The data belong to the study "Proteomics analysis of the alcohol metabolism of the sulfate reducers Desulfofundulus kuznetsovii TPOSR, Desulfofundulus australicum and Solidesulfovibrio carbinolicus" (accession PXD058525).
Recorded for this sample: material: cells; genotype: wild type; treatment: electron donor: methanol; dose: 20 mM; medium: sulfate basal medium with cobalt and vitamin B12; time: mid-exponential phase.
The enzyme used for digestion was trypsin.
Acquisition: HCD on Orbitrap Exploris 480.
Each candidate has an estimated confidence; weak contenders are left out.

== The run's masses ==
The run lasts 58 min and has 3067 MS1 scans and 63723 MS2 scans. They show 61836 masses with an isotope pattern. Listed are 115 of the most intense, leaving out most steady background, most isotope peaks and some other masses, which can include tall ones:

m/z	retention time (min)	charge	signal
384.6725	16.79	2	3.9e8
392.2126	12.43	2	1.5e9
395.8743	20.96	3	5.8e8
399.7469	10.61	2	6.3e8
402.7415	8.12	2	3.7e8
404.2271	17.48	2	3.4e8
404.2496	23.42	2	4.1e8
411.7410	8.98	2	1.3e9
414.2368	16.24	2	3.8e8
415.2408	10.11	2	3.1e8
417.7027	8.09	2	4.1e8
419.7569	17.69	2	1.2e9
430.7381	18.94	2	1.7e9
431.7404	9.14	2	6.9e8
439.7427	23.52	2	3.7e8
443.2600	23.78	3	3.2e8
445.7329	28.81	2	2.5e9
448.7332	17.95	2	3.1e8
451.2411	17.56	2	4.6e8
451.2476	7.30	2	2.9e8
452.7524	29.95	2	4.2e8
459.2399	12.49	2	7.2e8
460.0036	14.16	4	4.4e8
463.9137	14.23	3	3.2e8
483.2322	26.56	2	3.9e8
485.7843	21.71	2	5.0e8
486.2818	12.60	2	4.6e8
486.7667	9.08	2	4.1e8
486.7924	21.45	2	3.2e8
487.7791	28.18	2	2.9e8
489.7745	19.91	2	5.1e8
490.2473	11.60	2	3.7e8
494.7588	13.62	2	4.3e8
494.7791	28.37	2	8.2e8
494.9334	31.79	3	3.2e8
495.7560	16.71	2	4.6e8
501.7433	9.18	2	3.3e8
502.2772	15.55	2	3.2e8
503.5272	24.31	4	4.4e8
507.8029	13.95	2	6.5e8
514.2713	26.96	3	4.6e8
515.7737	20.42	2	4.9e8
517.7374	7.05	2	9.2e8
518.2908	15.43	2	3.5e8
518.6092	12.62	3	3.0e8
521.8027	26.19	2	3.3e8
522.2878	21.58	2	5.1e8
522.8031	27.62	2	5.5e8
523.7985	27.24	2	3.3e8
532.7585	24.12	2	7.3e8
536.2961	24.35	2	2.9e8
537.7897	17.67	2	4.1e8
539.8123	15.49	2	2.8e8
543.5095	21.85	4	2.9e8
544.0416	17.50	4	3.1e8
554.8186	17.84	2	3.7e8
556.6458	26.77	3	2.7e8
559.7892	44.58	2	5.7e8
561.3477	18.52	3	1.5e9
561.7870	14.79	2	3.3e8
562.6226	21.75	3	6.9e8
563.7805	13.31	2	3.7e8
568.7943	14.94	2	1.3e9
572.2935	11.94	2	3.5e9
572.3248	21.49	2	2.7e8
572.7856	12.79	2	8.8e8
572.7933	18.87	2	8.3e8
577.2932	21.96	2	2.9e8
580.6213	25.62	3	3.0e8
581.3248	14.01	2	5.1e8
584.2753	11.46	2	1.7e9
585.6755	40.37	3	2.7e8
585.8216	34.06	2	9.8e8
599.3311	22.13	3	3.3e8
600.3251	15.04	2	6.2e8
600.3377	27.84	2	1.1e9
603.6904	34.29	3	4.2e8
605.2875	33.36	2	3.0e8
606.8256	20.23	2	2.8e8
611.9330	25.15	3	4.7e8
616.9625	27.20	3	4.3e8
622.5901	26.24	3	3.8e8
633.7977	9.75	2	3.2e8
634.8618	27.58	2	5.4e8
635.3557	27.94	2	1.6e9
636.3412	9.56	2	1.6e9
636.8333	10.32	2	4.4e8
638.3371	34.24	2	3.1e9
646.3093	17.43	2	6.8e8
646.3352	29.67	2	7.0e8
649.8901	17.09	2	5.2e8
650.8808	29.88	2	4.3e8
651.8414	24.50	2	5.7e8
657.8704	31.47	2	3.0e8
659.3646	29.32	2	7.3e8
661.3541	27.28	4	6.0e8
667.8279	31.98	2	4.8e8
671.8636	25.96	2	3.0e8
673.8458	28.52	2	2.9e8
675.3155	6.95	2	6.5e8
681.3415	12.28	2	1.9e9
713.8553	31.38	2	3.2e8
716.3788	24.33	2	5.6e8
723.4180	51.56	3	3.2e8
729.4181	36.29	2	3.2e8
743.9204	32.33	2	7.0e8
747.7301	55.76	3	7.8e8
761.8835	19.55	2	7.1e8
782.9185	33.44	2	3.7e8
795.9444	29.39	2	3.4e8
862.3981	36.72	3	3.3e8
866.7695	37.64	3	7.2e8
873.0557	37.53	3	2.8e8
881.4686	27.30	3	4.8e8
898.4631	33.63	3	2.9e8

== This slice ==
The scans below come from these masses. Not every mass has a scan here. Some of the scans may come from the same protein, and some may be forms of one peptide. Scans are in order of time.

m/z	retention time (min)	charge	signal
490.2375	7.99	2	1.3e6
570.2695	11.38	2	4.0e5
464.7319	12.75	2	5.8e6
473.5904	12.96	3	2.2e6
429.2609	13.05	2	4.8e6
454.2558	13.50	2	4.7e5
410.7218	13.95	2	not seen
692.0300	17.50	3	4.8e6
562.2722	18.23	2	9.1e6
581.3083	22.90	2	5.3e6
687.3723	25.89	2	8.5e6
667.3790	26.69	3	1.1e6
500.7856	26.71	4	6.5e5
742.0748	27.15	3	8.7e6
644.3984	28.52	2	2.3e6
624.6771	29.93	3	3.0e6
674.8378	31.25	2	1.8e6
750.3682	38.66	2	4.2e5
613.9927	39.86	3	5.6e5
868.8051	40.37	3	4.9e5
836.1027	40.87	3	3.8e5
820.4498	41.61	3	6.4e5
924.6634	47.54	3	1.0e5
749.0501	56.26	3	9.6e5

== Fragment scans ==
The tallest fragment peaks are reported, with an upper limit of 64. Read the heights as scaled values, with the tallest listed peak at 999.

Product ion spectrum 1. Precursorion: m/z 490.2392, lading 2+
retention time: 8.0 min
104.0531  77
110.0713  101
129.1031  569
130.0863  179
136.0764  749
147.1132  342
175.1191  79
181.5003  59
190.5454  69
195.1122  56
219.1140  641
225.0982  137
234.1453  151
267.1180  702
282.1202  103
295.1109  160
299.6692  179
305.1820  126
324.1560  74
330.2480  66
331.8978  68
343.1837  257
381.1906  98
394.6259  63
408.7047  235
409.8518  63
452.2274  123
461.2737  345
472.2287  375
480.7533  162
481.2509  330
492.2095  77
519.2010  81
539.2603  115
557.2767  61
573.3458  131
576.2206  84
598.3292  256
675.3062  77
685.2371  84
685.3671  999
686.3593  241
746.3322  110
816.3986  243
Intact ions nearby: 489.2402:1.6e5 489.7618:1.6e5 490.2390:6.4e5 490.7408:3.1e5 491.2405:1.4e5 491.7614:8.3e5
Proposed sequence: YMSHGVASK (prob. 99%)
Identified fragments:
685.37 → y7
136.08 → imm Y
267.12 → a2
129.10 → y1-H2O
461.27 → y5
147.11 → y1
343.18 → y7 2+
598.33 → y6
816.40 → y8
408.70 → y8 2+
299.67 → y6 2+
130.09 → y1-NH3
295.11 → b2
234.15 → y2
225.10 → int SH
305.18 → y3
746.33 → b7
282.12 → int SHG
110.07 → imm H
381.19 → int SHGV
576.22 → b5
519.20 → b4
104.05 → imm M

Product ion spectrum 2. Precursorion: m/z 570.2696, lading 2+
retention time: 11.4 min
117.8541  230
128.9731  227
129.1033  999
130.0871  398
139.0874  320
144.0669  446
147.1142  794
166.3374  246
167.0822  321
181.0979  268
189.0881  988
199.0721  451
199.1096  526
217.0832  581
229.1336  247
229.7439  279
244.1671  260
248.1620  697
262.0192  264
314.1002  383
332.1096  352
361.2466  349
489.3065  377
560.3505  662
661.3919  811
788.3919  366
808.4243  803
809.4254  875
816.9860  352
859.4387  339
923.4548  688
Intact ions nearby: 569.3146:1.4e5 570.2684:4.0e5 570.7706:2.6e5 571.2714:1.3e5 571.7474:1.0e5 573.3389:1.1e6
Proposed sequence: DTDM(ox)TAQLTK (prob. 99%)
Identified fragments:
129.10 → y1-H2O
189.09 → a2
661.39 → y6
808.42 → y7
147.11 → y1
248.16 → y2
923.45 → y8
217.08 → b2
199.07 → b2-H2O
130.09 → y1-NH3
314.10 → b3-H2O
489.31 → y4
332.11 → b3
361.25 → y3

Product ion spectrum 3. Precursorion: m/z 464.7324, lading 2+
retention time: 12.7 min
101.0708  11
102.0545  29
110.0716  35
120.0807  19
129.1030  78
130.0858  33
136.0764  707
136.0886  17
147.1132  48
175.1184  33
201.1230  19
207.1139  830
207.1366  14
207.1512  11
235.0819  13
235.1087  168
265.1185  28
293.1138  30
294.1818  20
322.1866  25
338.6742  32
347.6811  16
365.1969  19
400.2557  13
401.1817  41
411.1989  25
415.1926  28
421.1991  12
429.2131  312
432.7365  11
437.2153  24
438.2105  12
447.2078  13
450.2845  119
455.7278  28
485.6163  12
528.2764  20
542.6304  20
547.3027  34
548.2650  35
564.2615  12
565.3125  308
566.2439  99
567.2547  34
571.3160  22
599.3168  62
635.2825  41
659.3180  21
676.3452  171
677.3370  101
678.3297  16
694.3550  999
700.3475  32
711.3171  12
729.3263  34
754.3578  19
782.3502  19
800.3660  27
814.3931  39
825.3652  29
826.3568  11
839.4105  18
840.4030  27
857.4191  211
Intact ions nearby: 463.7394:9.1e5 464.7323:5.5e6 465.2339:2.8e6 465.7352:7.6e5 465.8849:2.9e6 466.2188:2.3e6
Proposed sequence: AYEDRFK (prob. 95%)
Identified fragments:
694.36 → y5
207.11 → a2
136.08 → imm Y
429.21 → y6 2+
565.31 → y4
857.42 → y6
676.35 → y5-H2O
235.11 → b2
450.28 → y3
129.10 → y1-H2O
147.11 → y1
401.18 → int EDR
635.28 → b5
547.30 → y4-H2O
130.09 → y1-NH3
338.67 → y5-H2O 2+
293.11 → int YE
102.05 → imm E
265.12 → int YE-CO
455.73 → precursor-H2O 2+
294.18 → y2
782.35 → b6
754.36 → a6
120.08 → imm F
839.41 → y6-H2O
347.68 → y5 2+

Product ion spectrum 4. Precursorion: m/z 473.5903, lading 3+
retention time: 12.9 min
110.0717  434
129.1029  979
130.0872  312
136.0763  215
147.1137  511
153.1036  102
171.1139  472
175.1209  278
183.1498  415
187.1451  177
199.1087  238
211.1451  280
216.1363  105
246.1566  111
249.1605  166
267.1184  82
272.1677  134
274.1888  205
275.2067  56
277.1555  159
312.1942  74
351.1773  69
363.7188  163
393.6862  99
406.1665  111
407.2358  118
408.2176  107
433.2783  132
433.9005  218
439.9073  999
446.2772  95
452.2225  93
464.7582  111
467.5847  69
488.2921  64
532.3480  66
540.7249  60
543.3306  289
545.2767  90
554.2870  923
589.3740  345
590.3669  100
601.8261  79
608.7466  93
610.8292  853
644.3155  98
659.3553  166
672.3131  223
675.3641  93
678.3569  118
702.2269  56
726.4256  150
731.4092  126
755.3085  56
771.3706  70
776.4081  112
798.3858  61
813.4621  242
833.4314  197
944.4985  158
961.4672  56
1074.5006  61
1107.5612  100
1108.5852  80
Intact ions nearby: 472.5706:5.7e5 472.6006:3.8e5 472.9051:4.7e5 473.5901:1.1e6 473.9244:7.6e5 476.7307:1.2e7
Proposed sequence: TPLYMSHGVASKK (prob. 99%)
Identified fragments:
439.91 → y12 3+
129.10 → y1-H2O
554.29 → y10 2+
610.83 → y11 2+
147.11 → y1
171.11 → a2
110.07 → imm H
183.15 → int PL-CO
589.37 → y6
130.09 → y1-NH3
211.15 → int PL
813.46 → y8
199.11 → b2
136.08 → imm Y
659.36 → y12 2+
249.16 → int LY-CO
363.72 → y7 2+
277.16 → int LY
944.50 → y9
726.43 → y7
433.28 → y4
407.24 → y8 2+
216.14 → int SK
1107.56 → y10
545.28 → y10-H2O 2+
601.83 → y11-H2O 2+
312.19 → b3
467.58 → precursor-H2O 3+
532.35 → y5
275.21 → y2

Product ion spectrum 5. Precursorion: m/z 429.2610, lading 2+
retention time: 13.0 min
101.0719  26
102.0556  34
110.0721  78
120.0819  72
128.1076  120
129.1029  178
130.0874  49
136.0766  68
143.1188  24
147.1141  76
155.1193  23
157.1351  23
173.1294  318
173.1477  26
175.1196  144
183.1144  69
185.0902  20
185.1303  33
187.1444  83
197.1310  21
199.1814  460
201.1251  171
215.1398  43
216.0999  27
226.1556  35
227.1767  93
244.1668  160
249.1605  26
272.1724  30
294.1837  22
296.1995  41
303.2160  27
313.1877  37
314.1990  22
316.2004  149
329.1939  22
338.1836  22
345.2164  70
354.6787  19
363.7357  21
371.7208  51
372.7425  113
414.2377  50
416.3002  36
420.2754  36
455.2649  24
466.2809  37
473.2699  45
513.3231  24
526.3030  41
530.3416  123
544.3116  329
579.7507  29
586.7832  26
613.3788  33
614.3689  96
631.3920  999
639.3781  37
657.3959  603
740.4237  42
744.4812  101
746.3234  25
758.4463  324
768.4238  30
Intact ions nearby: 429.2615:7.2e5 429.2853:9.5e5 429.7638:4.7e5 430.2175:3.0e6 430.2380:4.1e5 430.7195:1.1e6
Proposed sequence: VTLAQTPK (prob. 99%)
Identified fragments:
657.40 → y6
544.31 → y5
758.45 → y7
173.13 → a2
129.10 → y1-H2O
201.13 → b2
244.17 → y2
147.11 → y1
345.22 → y3
183.11 → b2-H2O
414.24 → int TLAQ
130.09 → y1-NH3
473.27 → y4
740.42 → y7-H2O
296.20 → b3-H2O
526.30 → y5-H2O
313.19 → int LAQ
639.38 → y6-H2O
226.16 → y2-H2O
101.07 → imm Q
455.26 → y4-H2O
329.19 → y6 2+

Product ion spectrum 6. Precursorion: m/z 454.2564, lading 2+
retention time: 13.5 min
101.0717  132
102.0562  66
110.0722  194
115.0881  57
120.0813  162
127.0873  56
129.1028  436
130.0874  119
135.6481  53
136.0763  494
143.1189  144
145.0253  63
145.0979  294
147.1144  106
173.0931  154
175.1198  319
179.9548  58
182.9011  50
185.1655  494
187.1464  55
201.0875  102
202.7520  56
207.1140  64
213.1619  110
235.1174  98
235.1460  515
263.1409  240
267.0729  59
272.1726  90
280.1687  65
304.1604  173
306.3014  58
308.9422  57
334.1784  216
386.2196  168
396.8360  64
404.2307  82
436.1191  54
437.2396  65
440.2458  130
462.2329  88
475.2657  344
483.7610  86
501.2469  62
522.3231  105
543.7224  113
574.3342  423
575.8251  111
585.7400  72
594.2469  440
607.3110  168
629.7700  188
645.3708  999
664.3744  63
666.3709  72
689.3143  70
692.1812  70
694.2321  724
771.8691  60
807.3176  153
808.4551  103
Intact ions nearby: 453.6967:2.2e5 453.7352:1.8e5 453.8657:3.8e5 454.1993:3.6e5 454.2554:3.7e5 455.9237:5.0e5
Proposed sequence: VYAVATGAR (prob. 99%)
Identified fragments:
645.37 → y7
235.15 → a2
136.08 → imm Y
574.33 → y6
475.27 → y5
175.12 → y1
263.14 → b2
334.18 → b3
386.22 → y4-H2O
404.23 → y4

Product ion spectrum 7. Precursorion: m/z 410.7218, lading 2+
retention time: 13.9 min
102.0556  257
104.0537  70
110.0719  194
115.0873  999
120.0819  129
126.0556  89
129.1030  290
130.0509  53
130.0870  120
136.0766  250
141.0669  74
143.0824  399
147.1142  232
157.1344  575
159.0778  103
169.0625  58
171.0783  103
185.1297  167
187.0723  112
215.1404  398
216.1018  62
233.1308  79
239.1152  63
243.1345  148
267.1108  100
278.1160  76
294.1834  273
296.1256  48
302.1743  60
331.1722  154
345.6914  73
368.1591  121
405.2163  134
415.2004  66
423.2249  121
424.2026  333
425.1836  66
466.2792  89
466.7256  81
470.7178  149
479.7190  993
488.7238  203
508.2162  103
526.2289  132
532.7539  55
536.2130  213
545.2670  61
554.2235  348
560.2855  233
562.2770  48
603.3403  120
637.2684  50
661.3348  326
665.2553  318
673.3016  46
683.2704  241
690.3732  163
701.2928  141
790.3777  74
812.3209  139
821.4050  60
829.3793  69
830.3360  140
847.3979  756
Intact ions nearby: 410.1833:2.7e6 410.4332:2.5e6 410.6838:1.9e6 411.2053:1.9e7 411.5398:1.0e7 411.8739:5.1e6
Proposed sequence: none found
Seems to contain ions of: AAIEGETHEFK (3+, m/z 411.21): b2 143.08, y1 147.11, y2 294.18, y3 423.22, y4 560.29, y5 661.33, y6 790.38, y7 847.40

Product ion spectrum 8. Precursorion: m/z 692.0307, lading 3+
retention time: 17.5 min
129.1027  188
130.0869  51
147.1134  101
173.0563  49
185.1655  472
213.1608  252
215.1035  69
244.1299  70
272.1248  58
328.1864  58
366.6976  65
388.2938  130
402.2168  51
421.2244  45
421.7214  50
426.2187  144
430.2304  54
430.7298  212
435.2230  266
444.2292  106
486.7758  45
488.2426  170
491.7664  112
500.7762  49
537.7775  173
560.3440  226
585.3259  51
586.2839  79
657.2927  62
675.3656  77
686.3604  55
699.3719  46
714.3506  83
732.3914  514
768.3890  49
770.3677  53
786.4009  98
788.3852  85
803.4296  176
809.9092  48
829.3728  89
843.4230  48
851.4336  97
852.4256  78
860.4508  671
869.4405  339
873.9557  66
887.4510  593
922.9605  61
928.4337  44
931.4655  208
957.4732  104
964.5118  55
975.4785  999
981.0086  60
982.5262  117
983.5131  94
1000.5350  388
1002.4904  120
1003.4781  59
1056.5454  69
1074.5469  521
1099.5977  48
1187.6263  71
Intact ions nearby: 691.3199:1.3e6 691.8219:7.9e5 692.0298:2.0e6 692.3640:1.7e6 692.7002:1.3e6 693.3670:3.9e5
Proposed sequence: IEKEMQQIVQEDLPFAR (prob. 35%)
Identified fragments:
975.48 → y8
1074.55 → y9
537.78 → y9 2+
488.24 → y8 2+
957.47 → y8-H2O
852.43 → y14 2+
1187.63 → y10
1056.55 → y9-H2O
843.42 → y14-H2O 2+

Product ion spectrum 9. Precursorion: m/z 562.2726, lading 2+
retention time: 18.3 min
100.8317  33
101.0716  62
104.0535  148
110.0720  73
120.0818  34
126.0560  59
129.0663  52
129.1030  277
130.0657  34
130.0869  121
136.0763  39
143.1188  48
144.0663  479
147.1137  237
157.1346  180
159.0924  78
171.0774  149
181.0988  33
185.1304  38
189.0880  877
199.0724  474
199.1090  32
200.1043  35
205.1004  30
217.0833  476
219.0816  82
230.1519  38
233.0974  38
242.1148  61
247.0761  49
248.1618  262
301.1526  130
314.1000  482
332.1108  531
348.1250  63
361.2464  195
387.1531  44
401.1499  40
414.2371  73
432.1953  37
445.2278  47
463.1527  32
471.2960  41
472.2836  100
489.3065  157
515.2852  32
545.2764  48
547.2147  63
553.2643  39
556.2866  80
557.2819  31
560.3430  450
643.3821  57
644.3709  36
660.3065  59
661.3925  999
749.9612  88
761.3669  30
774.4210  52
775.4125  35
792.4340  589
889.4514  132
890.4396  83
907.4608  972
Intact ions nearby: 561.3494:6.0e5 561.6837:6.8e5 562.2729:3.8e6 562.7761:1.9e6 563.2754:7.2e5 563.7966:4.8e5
Compared with scan 2, this peptide measures about 15.99 Da lighter. Shared peaks include that scan's b2, b3, y1, y2, y3, y4 and y6. Moved by the same mass: that scan's y7 to 792.43, y8 to 907.46.
Proposed sequence: DTDMTAQLTK (prob. 99%)
Identified fragments:
661.39 → y6
907.46 → y8
189.09 → a2
792.43 → y7
332.11 → b3
314.10 → b3-H2O
217.08 → b2
199.07 → b2-H2O
560.34 → y5
129.10 → y1-H2O
248.16 → y2
147.11 → y1
361.25 → y3
489.31 → y4
104.05 → imm M
889.45 → y8-H2O
301.15 → int TAQ
130.09 → y1-NH3
472.28 → y4-NH3
890.44 → y8-NH3
219.08 → int DM-CO
414.24 → int TAQL
348.13 → int TDM
101.07 → imm Q
643.38 → y6-H2O
774.42 → y7-H2O
247.08 → int DM
445.23 → y8-H2O 2+
471.30 → y4-H2O
553.26 → precursor-H2O 2+
230.15 → y2-H2O
233.10 → int MT
432.20 → int MTAQ
644.37 → y6-NH3
775.41 → y7-NH3
200.10 → int AQ
463.15 → b4
205.10 → int MT-CO

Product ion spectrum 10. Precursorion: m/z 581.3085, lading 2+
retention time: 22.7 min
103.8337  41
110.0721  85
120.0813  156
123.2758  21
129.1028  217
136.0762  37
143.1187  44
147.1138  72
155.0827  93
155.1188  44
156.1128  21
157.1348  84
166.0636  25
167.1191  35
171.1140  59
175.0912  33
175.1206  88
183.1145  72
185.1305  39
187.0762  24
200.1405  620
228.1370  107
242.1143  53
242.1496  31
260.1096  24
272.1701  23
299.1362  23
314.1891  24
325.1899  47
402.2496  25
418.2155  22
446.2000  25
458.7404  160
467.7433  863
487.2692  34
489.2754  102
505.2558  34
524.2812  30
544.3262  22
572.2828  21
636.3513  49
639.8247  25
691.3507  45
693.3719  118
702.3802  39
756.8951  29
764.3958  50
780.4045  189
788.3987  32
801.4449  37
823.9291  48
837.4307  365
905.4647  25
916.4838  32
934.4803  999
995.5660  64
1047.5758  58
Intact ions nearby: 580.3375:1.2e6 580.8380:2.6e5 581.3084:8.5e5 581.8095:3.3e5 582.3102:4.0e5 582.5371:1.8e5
Proposed sequence: NLPGSGFSVQR (prob. 99%)
Identified fragments:
934.48 → y9
467.74 → y9 2+
200.14 → a2
837.43 → y8
780.40 → y7
458.74 → y9-H2O 2+
120.08 → imm F
693.37 → y6
228.14 → b2
489.28 → y4
155.08 → int PG
175.12 → y1
1047.58 → y10
242.11 → int PGS
636.35 → y5
325.19 → b3
524.28 → y10 2+
402.25 → y3
299.14 → int PGSG

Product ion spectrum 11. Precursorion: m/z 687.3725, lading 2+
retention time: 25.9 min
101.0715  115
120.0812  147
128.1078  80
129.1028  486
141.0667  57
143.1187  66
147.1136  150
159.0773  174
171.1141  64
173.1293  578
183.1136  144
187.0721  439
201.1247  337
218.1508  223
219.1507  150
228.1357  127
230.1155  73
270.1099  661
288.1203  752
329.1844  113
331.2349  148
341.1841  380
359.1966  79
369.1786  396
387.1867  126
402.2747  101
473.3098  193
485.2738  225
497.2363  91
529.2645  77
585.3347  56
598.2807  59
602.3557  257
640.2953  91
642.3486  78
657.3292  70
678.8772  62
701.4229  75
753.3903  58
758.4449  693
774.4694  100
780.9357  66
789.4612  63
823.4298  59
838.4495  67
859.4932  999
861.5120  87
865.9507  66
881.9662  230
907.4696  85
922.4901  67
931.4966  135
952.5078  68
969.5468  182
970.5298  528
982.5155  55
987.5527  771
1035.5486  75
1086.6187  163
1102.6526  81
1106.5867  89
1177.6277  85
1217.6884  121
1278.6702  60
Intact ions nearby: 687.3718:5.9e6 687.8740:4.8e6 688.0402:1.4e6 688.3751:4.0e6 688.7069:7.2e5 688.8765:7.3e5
Proposed sequence: GETVQTGVEAALAK (prob. 99%)
Identified fragments:
859.49 → y9
987.55 → y10
288.12 → b3
758.44 → y8
270.11 → b3-H2O
970.53 → y10-NH3
129.10 → y1-H2O
187.07 → b2
369.18 → b4-H2O
201.12 → y2-NH3
602.36 → y6
485.27 → y10-H2O 2+
218.15 → y2
473.31 → y5
969.55 → y10-H2O
159.08 → a2
1086.62 → y11
147.11 → y1
331.23 → y3
228.14 → int VQ
387.19 → b4
101.07 → imm Q
329.18 → int TVQ
402.27 → y4
497.24 → b5-H2O
359.20 → a4
701.42 → y7
230.12 → int QT
598.28 → b6-H2O

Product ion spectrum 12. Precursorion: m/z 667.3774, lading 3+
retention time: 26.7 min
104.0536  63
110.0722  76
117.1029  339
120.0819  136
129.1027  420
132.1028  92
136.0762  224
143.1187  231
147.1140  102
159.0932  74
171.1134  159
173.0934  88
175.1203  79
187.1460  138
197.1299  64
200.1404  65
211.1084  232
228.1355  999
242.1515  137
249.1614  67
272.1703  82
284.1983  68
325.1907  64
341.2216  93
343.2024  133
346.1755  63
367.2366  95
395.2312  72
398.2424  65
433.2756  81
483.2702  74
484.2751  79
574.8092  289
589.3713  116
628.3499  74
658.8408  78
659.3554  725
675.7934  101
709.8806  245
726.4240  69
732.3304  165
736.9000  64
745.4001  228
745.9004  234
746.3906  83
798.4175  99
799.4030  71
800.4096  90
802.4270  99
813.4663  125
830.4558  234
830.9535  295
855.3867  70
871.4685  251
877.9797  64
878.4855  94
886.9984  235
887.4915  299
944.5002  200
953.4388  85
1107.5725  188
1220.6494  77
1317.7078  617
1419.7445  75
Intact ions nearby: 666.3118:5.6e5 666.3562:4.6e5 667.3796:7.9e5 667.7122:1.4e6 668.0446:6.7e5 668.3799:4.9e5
Compared with scan 4, this peptide measures about 581.36 Da heavier. Recurring here: scan 4's y1, y4, y6, y7, y8, y9, y10 and y12 2+.
Proposed sequence: VQLGIATPLYMSHGVASKK (prob. 99%)
Identified fragments:
228.14 → b2
659.36 → y12 2+
1317.71 → y12
129.10 → y1-H2O
830.95 → y16 2+ isotope
709.88 → y13 2+
887.00 → y17 2+
830.46 → y16 2+
745.90 → y14 2+ isotope
211.11 → b2-NH3
143.12 → int LG-CO
745.40 → y14 2+
136.08 → imm Y
944.50 → y9
1107.57 → y10
171.11 → int LG
242.15 → int QL
343.20 → int GIAT
813.47 → y8
589.37 → y6
147.11 → y1
878.49 → y17-NH3 2+
341.22 → b3
173.09 → int AT
433.28 → y4
1220.65 → y11
110.07 → imm H
726.42 → y7
284.20 → int LGI
398.24 → b4
200.14 → a2
877.98 → y17-H2O 2+
736.90 → y14-NH3 2+
104.05 → imm M

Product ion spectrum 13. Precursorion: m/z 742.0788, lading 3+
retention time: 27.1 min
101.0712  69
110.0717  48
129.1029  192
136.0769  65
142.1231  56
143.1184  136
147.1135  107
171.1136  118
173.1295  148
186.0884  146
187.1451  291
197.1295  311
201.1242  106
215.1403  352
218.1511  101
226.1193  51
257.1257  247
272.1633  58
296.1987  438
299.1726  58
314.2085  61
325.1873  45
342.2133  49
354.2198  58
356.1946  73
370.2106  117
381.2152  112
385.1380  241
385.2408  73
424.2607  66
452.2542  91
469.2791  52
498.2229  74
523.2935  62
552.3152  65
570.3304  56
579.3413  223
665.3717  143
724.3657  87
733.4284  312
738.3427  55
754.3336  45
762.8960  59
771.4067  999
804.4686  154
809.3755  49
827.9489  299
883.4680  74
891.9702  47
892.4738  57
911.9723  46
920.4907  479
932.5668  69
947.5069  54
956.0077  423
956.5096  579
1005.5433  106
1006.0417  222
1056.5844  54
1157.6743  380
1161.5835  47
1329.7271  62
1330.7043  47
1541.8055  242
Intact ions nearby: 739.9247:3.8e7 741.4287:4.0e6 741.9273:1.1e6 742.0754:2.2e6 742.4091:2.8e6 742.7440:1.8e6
Proposed sequence: LTVAGQLPDGDPQKAPLAAYAK (prob. 99%)
Identified fragments:
771.41 → y15 2+
956.51 → y19 2+ isotope
920.49 → y18 2+
296.20 → b3-H2O
956.01 → y19 2+
1157.67 → y11
215.14 → b2
733.43 → y7
197.13 → b2-H2O
827.95 → y16 2+
187.15 → a2
257.13 → int AGQ
1541.81 → y15
385.14 → int PDGD
579.34 → y11 2+
1006.04 → y20 2+ isotope
129.10 → y1-H2O
804.47 → y8
186.09 → int GQ
665.37 → y13 2+
143.12 → int VA-CO
171.11 → int VA
370.21 → int AGQL
381.22 → y3
147.11 → y1
201.12 → y2-NH3
1005.54 → y20 2+
218.15 → y2
452.25 → y4
883.47 → y17-NH3 2+
356.19 → int VAGQ
101.07 → imm Q
932.57 → y9
424.26 → b5-H2O
552.32 → b6-H2O
136.08 → imm Y
1329.73 → y13
523.29 → y5
314.21 → b3
762.90 → y15-NH3 2+
272.16 → int TVA
299.17 → int GQL
892.47 → y17 2+ isotope
570.33 → b6
226.12 → int PQ
891.97 → y17 2+
911.97 → y18-NH3 2+

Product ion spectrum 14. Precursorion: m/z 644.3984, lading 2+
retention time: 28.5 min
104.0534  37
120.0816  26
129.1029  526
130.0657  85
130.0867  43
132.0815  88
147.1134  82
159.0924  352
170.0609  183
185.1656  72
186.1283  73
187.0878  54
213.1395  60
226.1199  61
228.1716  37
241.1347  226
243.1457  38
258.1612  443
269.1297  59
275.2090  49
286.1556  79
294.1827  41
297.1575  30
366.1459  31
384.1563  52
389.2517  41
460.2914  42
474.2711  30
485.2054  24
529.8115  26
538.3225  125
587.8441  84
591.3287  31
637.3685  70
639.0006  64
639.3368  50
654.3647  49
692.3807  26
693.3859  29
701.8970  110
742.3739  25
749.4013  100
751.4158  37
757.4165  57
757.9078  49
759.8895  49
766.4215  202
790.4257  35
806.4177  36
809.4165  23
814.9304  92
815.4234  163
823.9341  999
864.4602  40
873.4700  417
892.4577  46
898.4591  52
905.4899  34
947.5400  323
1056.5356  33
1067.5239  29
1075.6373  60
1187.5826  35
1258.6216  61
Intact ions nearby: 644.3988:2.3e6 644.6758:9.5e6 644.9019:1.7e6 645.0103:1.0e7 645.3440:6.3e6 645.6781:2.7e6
Proposed sequence: IVKPVNPFVFK (prob. 99%)
Identified fragments:
129.10 → y1-H2O
947.54 → y8
538.32 → y9 2+
147.11 → y1
185.17 → a2
637.37 → y5
1075.64 → y9
130.09 → y1-NH3
294.18 → y2
751.42 → y6
474.27 → y8 2+
529.81 → y9-NH3 2+
120.08 → imm F
Apparently also in the isolation window: WVDELDRLGVGTMANKK (3+, m/z 644.68): y2 275.21, b2 286.16, y3 389.25, y4 460.29, y5 591.33, y6 692.38, y7 749.40, y9 905.49

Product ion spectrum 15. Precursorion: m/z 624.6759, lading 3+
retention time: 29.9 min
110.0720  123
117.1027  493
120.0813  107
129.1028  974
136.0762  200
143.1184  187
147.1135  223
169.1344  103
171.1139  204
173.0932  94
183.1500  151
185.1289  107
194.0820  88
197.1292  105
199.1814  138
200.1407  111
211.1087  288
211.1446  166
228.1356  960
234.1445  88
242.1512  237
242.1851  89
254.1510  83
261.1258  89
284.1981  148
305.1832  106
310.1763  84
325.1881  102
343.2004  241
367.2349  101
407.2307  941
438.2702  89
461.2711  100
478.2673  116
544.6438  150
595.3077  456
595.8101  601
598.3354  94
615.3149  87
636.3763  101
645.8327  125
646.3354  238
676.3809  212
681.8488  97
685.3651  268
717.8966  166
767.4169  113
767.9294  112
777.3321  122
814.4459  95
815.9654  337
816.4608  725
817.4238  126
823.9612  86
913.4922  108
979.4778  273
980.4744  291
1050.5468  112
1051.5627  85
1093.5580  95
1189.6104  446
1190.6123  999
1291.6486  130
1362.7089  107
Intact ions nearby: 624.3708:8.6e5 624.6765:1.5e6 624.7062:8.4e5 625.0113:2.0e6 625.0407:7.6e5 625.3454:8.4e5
Compared with scan 12, this peptide measures about 128.10 Da lighter. Shared peaks include that scan's b2 and y1. Shifted by that mass, divided by the ion's charge: that scan's y6 to 461.27 (y5 here), y8 to 685.37 (y7 here), y10 to 979.48 (y9 here), y12 to 1189.61 (y11 here), y12 2+ to 595.31 (y11 2+ here).
Proposed sequence: VQLGIATPLYMSHGVASK (prob. 99%)
Identified fragments:
129.10 → y1-H2O
228.14 → b2
595.81 → y11 2+ isotope
595.31 → y11 2+
1189.61 → y11
980.47 → y9 isotope
211.11 → b2-NH3
979.48 → y9
685.37 → y7
343.20 → int GIAT
242.15 → int GIA
147.11 → y1
136.08 → imm Y
284.20 → int LGI
645.83 → y12 2+
110.07 → imm H
200.14 → a2
305.18 → y3
461.27 → y5
598.34 → y6
234.14 → y2

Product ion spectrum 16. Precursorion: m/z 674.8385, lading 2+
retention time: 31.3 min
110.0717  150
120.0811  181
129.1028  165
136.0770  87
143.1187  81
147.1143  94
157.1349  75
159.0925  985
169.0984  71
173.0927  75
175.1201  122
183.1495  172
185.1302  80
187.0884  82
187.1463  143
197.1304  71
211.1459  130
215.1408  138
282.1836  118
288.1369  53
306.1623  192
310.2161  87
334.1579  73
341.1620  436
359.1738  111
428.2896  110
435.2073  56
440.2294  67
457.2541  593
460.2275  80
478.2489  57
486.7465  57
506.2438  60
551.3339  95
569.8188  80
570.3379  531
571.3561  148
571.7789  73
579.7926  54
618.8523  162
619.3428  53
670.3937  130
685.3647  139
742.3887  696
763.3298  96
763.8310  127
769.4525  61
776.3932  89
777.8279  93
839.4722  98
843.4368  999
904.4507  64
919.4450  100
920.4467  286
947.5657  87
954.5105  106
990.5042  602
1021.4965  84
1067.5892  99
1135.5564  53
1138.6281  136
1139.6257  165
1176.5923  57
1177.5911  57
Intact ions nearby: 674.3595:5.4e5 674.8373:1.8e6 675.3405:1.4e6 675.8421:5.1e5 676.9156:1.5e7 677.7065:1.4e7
Proposed sequence: ATWFTGDIPAGGR (prob. 99%)
Identified fragments:
843.44 → y9
159.09 → imm W
742.39 → y8
990.50 → y10
457.25 → y5
570.34 → y6
341.16 → b3-H2O
306.16 → int WF-CO
120.08 → imm F
183.15 → int IP-CO
685.36 → y7
211.15 → int IP
175.12 → y1
282.18 → int IPA
359.17 → b3
173.09 → b2
334.16 → int WF
169.10 → int PA
440.23 → y5-NH3
506.24 → b4
486.75 → y10-H2O 2+
1177.59 → y11 isotope
1176.59 → y11
478.25 → a4
435.21 → int TWF
579.79 → y11-H2O 2+
288.14 → int TW

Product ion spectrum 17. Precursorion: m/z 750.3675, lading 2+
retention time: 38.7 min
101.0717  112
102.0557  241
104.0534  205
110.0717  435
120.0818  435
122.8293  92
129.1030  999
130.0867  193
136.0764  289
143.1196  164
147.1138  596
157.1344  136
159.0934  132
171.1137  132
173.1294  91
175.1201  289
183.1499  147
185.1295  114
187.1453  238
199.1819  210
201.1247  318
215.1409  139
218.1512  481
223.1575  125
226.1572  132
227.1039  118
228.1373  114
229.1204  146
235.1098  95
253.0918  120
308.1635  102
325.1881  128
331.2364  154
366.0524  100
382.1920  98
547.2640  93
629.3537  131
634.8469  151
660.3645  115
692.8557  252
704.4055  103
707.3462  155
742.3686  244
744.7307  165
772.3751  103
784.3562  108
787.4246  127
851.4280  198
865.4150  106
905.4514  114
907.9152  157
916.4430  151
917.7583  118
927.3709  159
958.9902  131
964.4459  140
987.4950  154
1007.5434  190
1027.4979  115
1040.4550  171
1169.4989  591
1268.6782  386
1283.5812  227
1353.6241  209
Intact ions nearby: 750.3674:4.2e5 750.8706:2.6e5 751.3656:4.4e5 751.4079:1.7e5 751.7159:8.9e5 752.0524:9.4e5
Proposed sequence: DFDRDFMLELAK (prob. 98%)
Identified fragments:
129.10 → y1-H2O
147.11 → y1
1169.50 → b9
218.15 → y2
120.08 → imm F
201.12 → y2-NH3
692.86 → y11 2+
102.06 → imm E
1353.62 → b11
104.05 → imm M
130.09 → y1-NH3
1040.46 → b8
927.37 → b7
331.24 → y3
704.41 → y6
235.11 → a2

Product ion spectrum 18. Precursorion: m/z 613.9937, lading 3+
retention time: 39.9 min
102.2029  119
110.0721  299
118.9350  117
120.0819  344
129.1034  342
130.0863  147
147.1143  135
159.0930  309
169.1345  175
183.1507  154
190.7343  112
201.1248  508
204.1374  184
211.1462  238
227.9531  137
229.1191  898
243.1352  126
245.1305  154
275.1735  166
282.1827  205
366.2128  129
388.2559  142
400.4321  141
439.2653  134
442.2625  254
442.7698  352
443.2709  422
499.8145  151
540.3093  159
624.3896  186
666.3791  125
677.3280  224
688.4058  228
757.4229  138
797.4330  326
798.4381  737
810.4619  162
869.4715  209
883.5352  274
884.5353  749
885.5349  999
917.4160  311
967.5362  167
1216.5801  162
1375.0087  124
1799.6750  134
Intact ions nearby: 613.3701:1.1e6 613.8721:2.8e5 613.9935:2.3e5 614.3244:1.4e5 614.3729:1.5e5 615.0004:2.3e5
Proposed sequence: RVDAWSSDLWHVLAGK (prob. 99%)
Identified fragments:
120.08 → b2-NH3 2+
129.10 → y1-H2O
917.42 → b8
159.09 → imm W
110.07 → imm H
677.33 → b11 2+
624.39 → y6
204.14 → y2
275.17 → y3
1216.58 → b10
810.46 → y7
130.09 → y1-NH3
388.26 → y4
147.11 → y1

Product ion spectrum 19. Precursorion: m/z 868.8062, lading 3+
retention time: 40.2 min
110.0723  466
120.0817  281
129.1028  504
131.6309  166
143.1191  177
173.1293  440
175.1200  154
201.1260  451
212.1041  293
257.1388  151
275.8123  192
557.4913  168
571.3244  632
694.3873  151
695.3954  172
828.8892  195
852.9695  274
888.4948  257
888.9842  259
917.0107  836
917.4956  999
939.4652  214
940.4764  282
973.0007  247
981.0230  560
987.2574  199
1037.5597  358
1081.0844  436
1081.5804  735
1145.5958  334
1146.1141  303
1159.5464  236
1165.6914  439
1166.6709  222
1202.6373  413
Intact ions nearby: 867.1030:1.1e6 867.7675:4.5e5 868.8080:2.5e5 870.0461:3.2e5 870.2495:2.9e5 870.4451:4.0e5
Proposed sequence: unassigned

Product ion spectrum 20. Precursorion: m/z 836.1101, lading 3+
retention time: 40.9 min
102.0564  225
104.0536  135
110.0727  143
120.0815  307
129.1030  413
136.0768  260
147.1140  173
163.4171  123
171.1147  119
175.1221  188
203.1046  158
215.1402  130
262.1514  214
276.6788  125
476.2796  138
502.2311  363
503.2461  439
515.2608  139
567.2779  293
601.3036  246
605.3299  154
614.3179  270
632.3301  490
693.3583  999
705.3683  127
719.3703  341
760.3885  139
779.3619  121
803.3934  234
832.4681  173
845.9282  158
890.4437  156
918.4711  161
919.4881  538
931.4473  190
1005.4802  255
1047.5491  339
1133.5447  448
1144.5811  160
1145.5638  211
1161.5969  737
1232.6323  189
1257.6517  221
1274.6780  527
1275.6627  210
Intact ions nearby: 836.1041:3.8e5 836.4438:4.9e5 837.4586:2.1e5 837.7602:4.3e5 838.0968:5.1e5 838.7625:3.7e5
Proposed sequence: TTDKSVPFEQVINQSLNETLSR (prob. 90%)
Identified fragments:
1161.60 → y10
919.49 → y8
1274.68 → y11
632.33 → b6
1133.54 → b10
503.25 → b9 2+
502.23 → int PFEQ
719.37 → y6
1047.55 → y9
120.08 → imm F
567.28 → b10 2+
614.32 → b6-H2O
1005.48 → b9
601.30 → int PFEQV
102.06 → imm E
1257.65 → y11-NH3
262.15 → y2
1232.63 → b11
175.12 → y1
832.47 → y7
1144.58 → y10-NH3
203.10 → b2
605.33 → y5
515.26 → y9-H2O 2+
476.28 → y4
215.14 → int TL

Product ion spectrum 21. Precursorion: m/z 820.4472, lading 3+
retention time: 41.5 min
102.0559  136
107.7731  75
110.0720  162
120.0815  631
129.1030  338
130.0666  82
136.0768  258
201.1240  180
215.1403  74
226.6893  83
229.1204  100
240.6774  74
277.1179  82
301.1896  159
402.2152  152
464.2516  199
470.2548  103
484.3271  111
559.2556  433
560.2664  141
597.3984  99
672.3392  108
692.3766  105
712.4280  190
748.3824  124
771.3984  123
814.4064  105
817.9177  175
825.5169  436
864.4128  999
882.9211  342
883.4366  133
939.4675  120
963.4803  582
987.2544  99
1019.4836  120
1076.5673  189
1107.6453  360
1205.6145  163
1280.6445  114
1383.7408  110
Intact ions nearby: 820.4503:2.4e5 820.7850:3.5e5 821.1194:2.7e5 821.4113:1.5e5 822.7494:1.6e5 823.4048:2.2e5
Proposed sequence: EVLKELIPAGGFELVGDEVYGPK (prob. 90%)
Identified fragments:
864.41 → y8
120.08 → imm F
963.48 → y9
825.52 → b7
559.26 → int PAGGFE
1107.65 → b11
129.10 → y1-H2O
136.08 → imm Y
464.25 → y4
712.43 → b6
1076.57 → y10
201.12 → a2
817.92 → y16 2+
1205.61 → y11
301.19 → y3
102.06 → a1
1383.74 → b13
692.38 → b13 2+
229.12 → b2
277.12 → int FE

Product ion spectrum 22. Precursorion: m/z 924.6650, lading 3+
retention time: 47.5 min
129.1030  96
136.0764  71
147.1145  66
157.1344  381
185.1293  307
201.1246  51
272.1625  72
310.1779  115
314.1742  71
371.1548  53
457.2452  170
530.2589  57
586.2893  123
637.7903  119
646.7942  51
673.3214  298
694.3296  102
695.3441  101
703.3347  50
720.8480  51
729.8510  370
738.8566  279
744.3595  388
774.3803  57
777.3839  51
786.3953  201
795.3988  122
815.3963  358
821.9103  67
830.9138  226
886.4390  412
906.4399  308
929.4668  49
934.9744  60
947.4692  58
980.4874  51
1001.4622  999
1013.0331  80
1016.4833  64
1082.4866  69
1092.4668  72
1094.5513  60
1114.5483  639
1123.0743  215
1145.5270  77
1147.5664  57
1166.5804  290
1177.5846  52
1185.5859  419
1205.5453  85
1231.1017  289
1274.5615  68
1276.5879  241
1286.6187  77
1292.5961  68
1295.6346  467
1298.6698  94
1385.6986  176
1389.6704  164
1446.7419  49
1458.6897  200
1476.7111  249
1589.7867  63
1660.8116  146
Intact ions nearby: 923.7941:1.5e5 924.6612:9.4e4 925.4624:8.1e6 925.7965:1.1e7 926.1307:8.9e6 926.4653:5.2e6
Proposed sequence: unidentified
Seems to contain ions of: AIEESGYRPGSEISLAIDAAASEFYK (3+, m/z 925.46): y1 147.11, b2 185.13, y2 310.18, y3 457.25, y4 586.29, y5 673.32, y6 744.36, y7 815.40, y9 1001.46, y10 1114.55, y11 1185.59, b12 1276.59, y12 1298.67, y13 1385.70, b13 1389.67, b15 1589.79, b16 1660.81

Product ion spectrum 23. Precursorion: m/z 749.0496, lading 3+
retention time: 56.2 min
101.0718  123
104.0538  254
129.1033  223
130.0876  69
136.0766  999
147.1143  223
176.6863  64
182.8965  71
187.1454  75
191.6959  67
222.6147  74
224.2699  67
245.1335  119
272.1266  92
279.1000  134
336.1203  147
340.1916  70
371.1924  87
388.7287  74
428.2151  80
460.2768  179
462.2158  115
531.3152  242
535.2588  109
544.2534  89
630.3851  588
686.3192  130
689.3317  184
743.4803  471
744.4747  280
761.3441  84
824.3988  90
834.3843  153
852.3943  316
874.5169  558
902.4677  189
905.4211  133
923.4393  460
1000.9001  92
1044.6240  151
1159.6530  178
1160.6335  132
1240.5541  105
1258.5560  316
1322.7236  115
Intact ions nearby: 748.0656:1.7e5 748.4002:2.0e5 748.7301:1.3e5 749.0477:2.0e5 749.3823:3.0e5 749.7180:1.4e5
Proposed sequence: TPASAFGGYAYDGLMLVAEAIK (prob. 98%)
Identified fragments:
136.08 → imm Y
630.39 → y6
874.52 → y8
743.48 → y7
923.44 → b10
852.39 → b9
1258.56 → b13
104.05 → imm M
531.32 → y5
147.11 → y1
129.10 → y1-H2O
689.33 → b8
460.28 → y4
1159.65 → y11
834.38 → b9-H2O
1044.62 → y10
336.12 → int YDG
279.10 → int YD
905.42 → b10-H2O
245.13 → int LM
1322.72 → y12
1240.55 → b13-H2O
272.13 → int AEA
824.40 → a9
428.22 → b5
130.09 → y1-NH3

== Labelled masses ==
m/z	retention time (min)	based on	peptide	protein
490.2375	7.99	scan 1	YMSHGVASK	ABC transporter substrate-binding protein (A0A4P6HIW7)
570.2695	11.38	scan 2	DTDM(ox)TAQLTK	ABC transporter substrate-binding protein (A0A4P6HIW7)
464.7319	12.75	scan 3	AYEDRFK	ABC transporter substrate-binding protein (A0A4P6HIW7)
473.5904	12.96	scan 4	TPLYMSHGVASKK	ABC transporter substrate-binding protein (A0A4P6HIW7)
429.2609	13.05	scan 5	VTLAQTPK	Uncharacterized protein (A0A4P6HQU0)
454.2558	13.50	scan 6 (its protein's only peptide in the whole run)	VYAVATGAR	Acyltransferase (A0A4P6HKX1) (rests on one peptide)
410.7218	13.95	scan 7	unknown	-
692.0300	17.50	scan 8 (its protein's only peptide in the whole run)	IEKEMQQIVQEDLPFAR (only a guess)	thrS, if the peptide is right (rests on one peptide)
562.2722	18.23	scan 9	DTDMTAQLTK	ABC transporter substrate-binding protein (A0A4P6HIW7)
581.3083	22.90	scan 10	NLPGSGFSVQR	secF
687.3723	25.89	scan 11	GETVQTGVEAALAK	secF
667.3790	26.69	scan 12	VQLGIATPLYMSHGVASKK	ABC transporter substrate-binding protein (A0A4P6HIW7)
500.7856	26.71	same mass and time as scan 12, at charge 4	VQLGIATPLYMSHGVASKK	ABC transporter substrate-binding protein (A0A4P6HIW7)
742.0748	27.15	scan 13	LTVAGQLPDGDPQKAPLAAYAK	ABC transporter substrate-binding protein (A0A4P6HIW7)
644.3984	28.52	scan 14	IVKPVNPFVFK	ABC transporter substrate-binding protein (A0A4P6HIW7)
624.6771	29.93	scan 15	VQLGIATPLYMSHGVASK	ABC transporter substrate-binding protein (A0A4P6HIW7)
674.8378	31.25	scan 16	ATWFTGDIPAGGR	Uncharacterized protein (A0A4P6HQU0)
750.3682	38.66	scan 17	DFDRDFMLELAK	Adenylate/guanylate cyclase domain-containing protein (A0A4P6HKW9)
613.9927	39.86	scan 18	RVDAWSSDLWHVLAGK	Adenylate/guanylate cyclase domain-containing protein (A0A4P6HKW9)
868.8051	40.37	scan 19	unknown	-
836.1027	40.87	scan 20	TTDKSVPFEQVINQSLNETLSR	secF
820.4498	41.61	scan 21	EVLKELIPAGGFELVGDEVYGPK	ABC transporter substrate-binding protein (A0A4P6HIW7)
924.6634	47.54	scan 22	unknown	-
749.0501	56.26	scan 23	TPASAFGGYAYDGLMLVAEAIK	ABC transporter substrate-binding protein (A0A4P6HIW7)

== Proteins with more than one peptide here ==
- Scans 1, 2, 3, 4, 9, 12, 13, 14, 15, 21 and 23: 10 peptides of ABC transporter substrate-binding protein (C3Y92_04315, A0A4P6HIW7, Solidesulfovibrio carbinolicus). These scans cover residues 129-139, 178-210, 236-254 and 273-323 of its 380 residues.
- Scans 5 and 16: 2 peptides of Uncharacterized protein (C3Y92_18310, A0A4P6HQU0, Solidesulfovibrio carbinolicus). These scans cover residues 42-49 and 162-174 of its 190 residues.
- Scans 10, 11 and 20: 3 peptides of Protein-export membrane protein SecF (secF, A0A4V0YQS6, Solidesulfovibrio carbinolicus). These scans cover residues 103-127 and 270-291 of its 367 residues.
- Scans 17 and 18: 2 peptides of Adenylate/guanylate cyclase domain-containing protein (C3Y92_08050, A0A4P6HKW9, Solidesulfovibrio carbinolicus). These scans cover residues 30-45 and 116-127 of its 617 residues.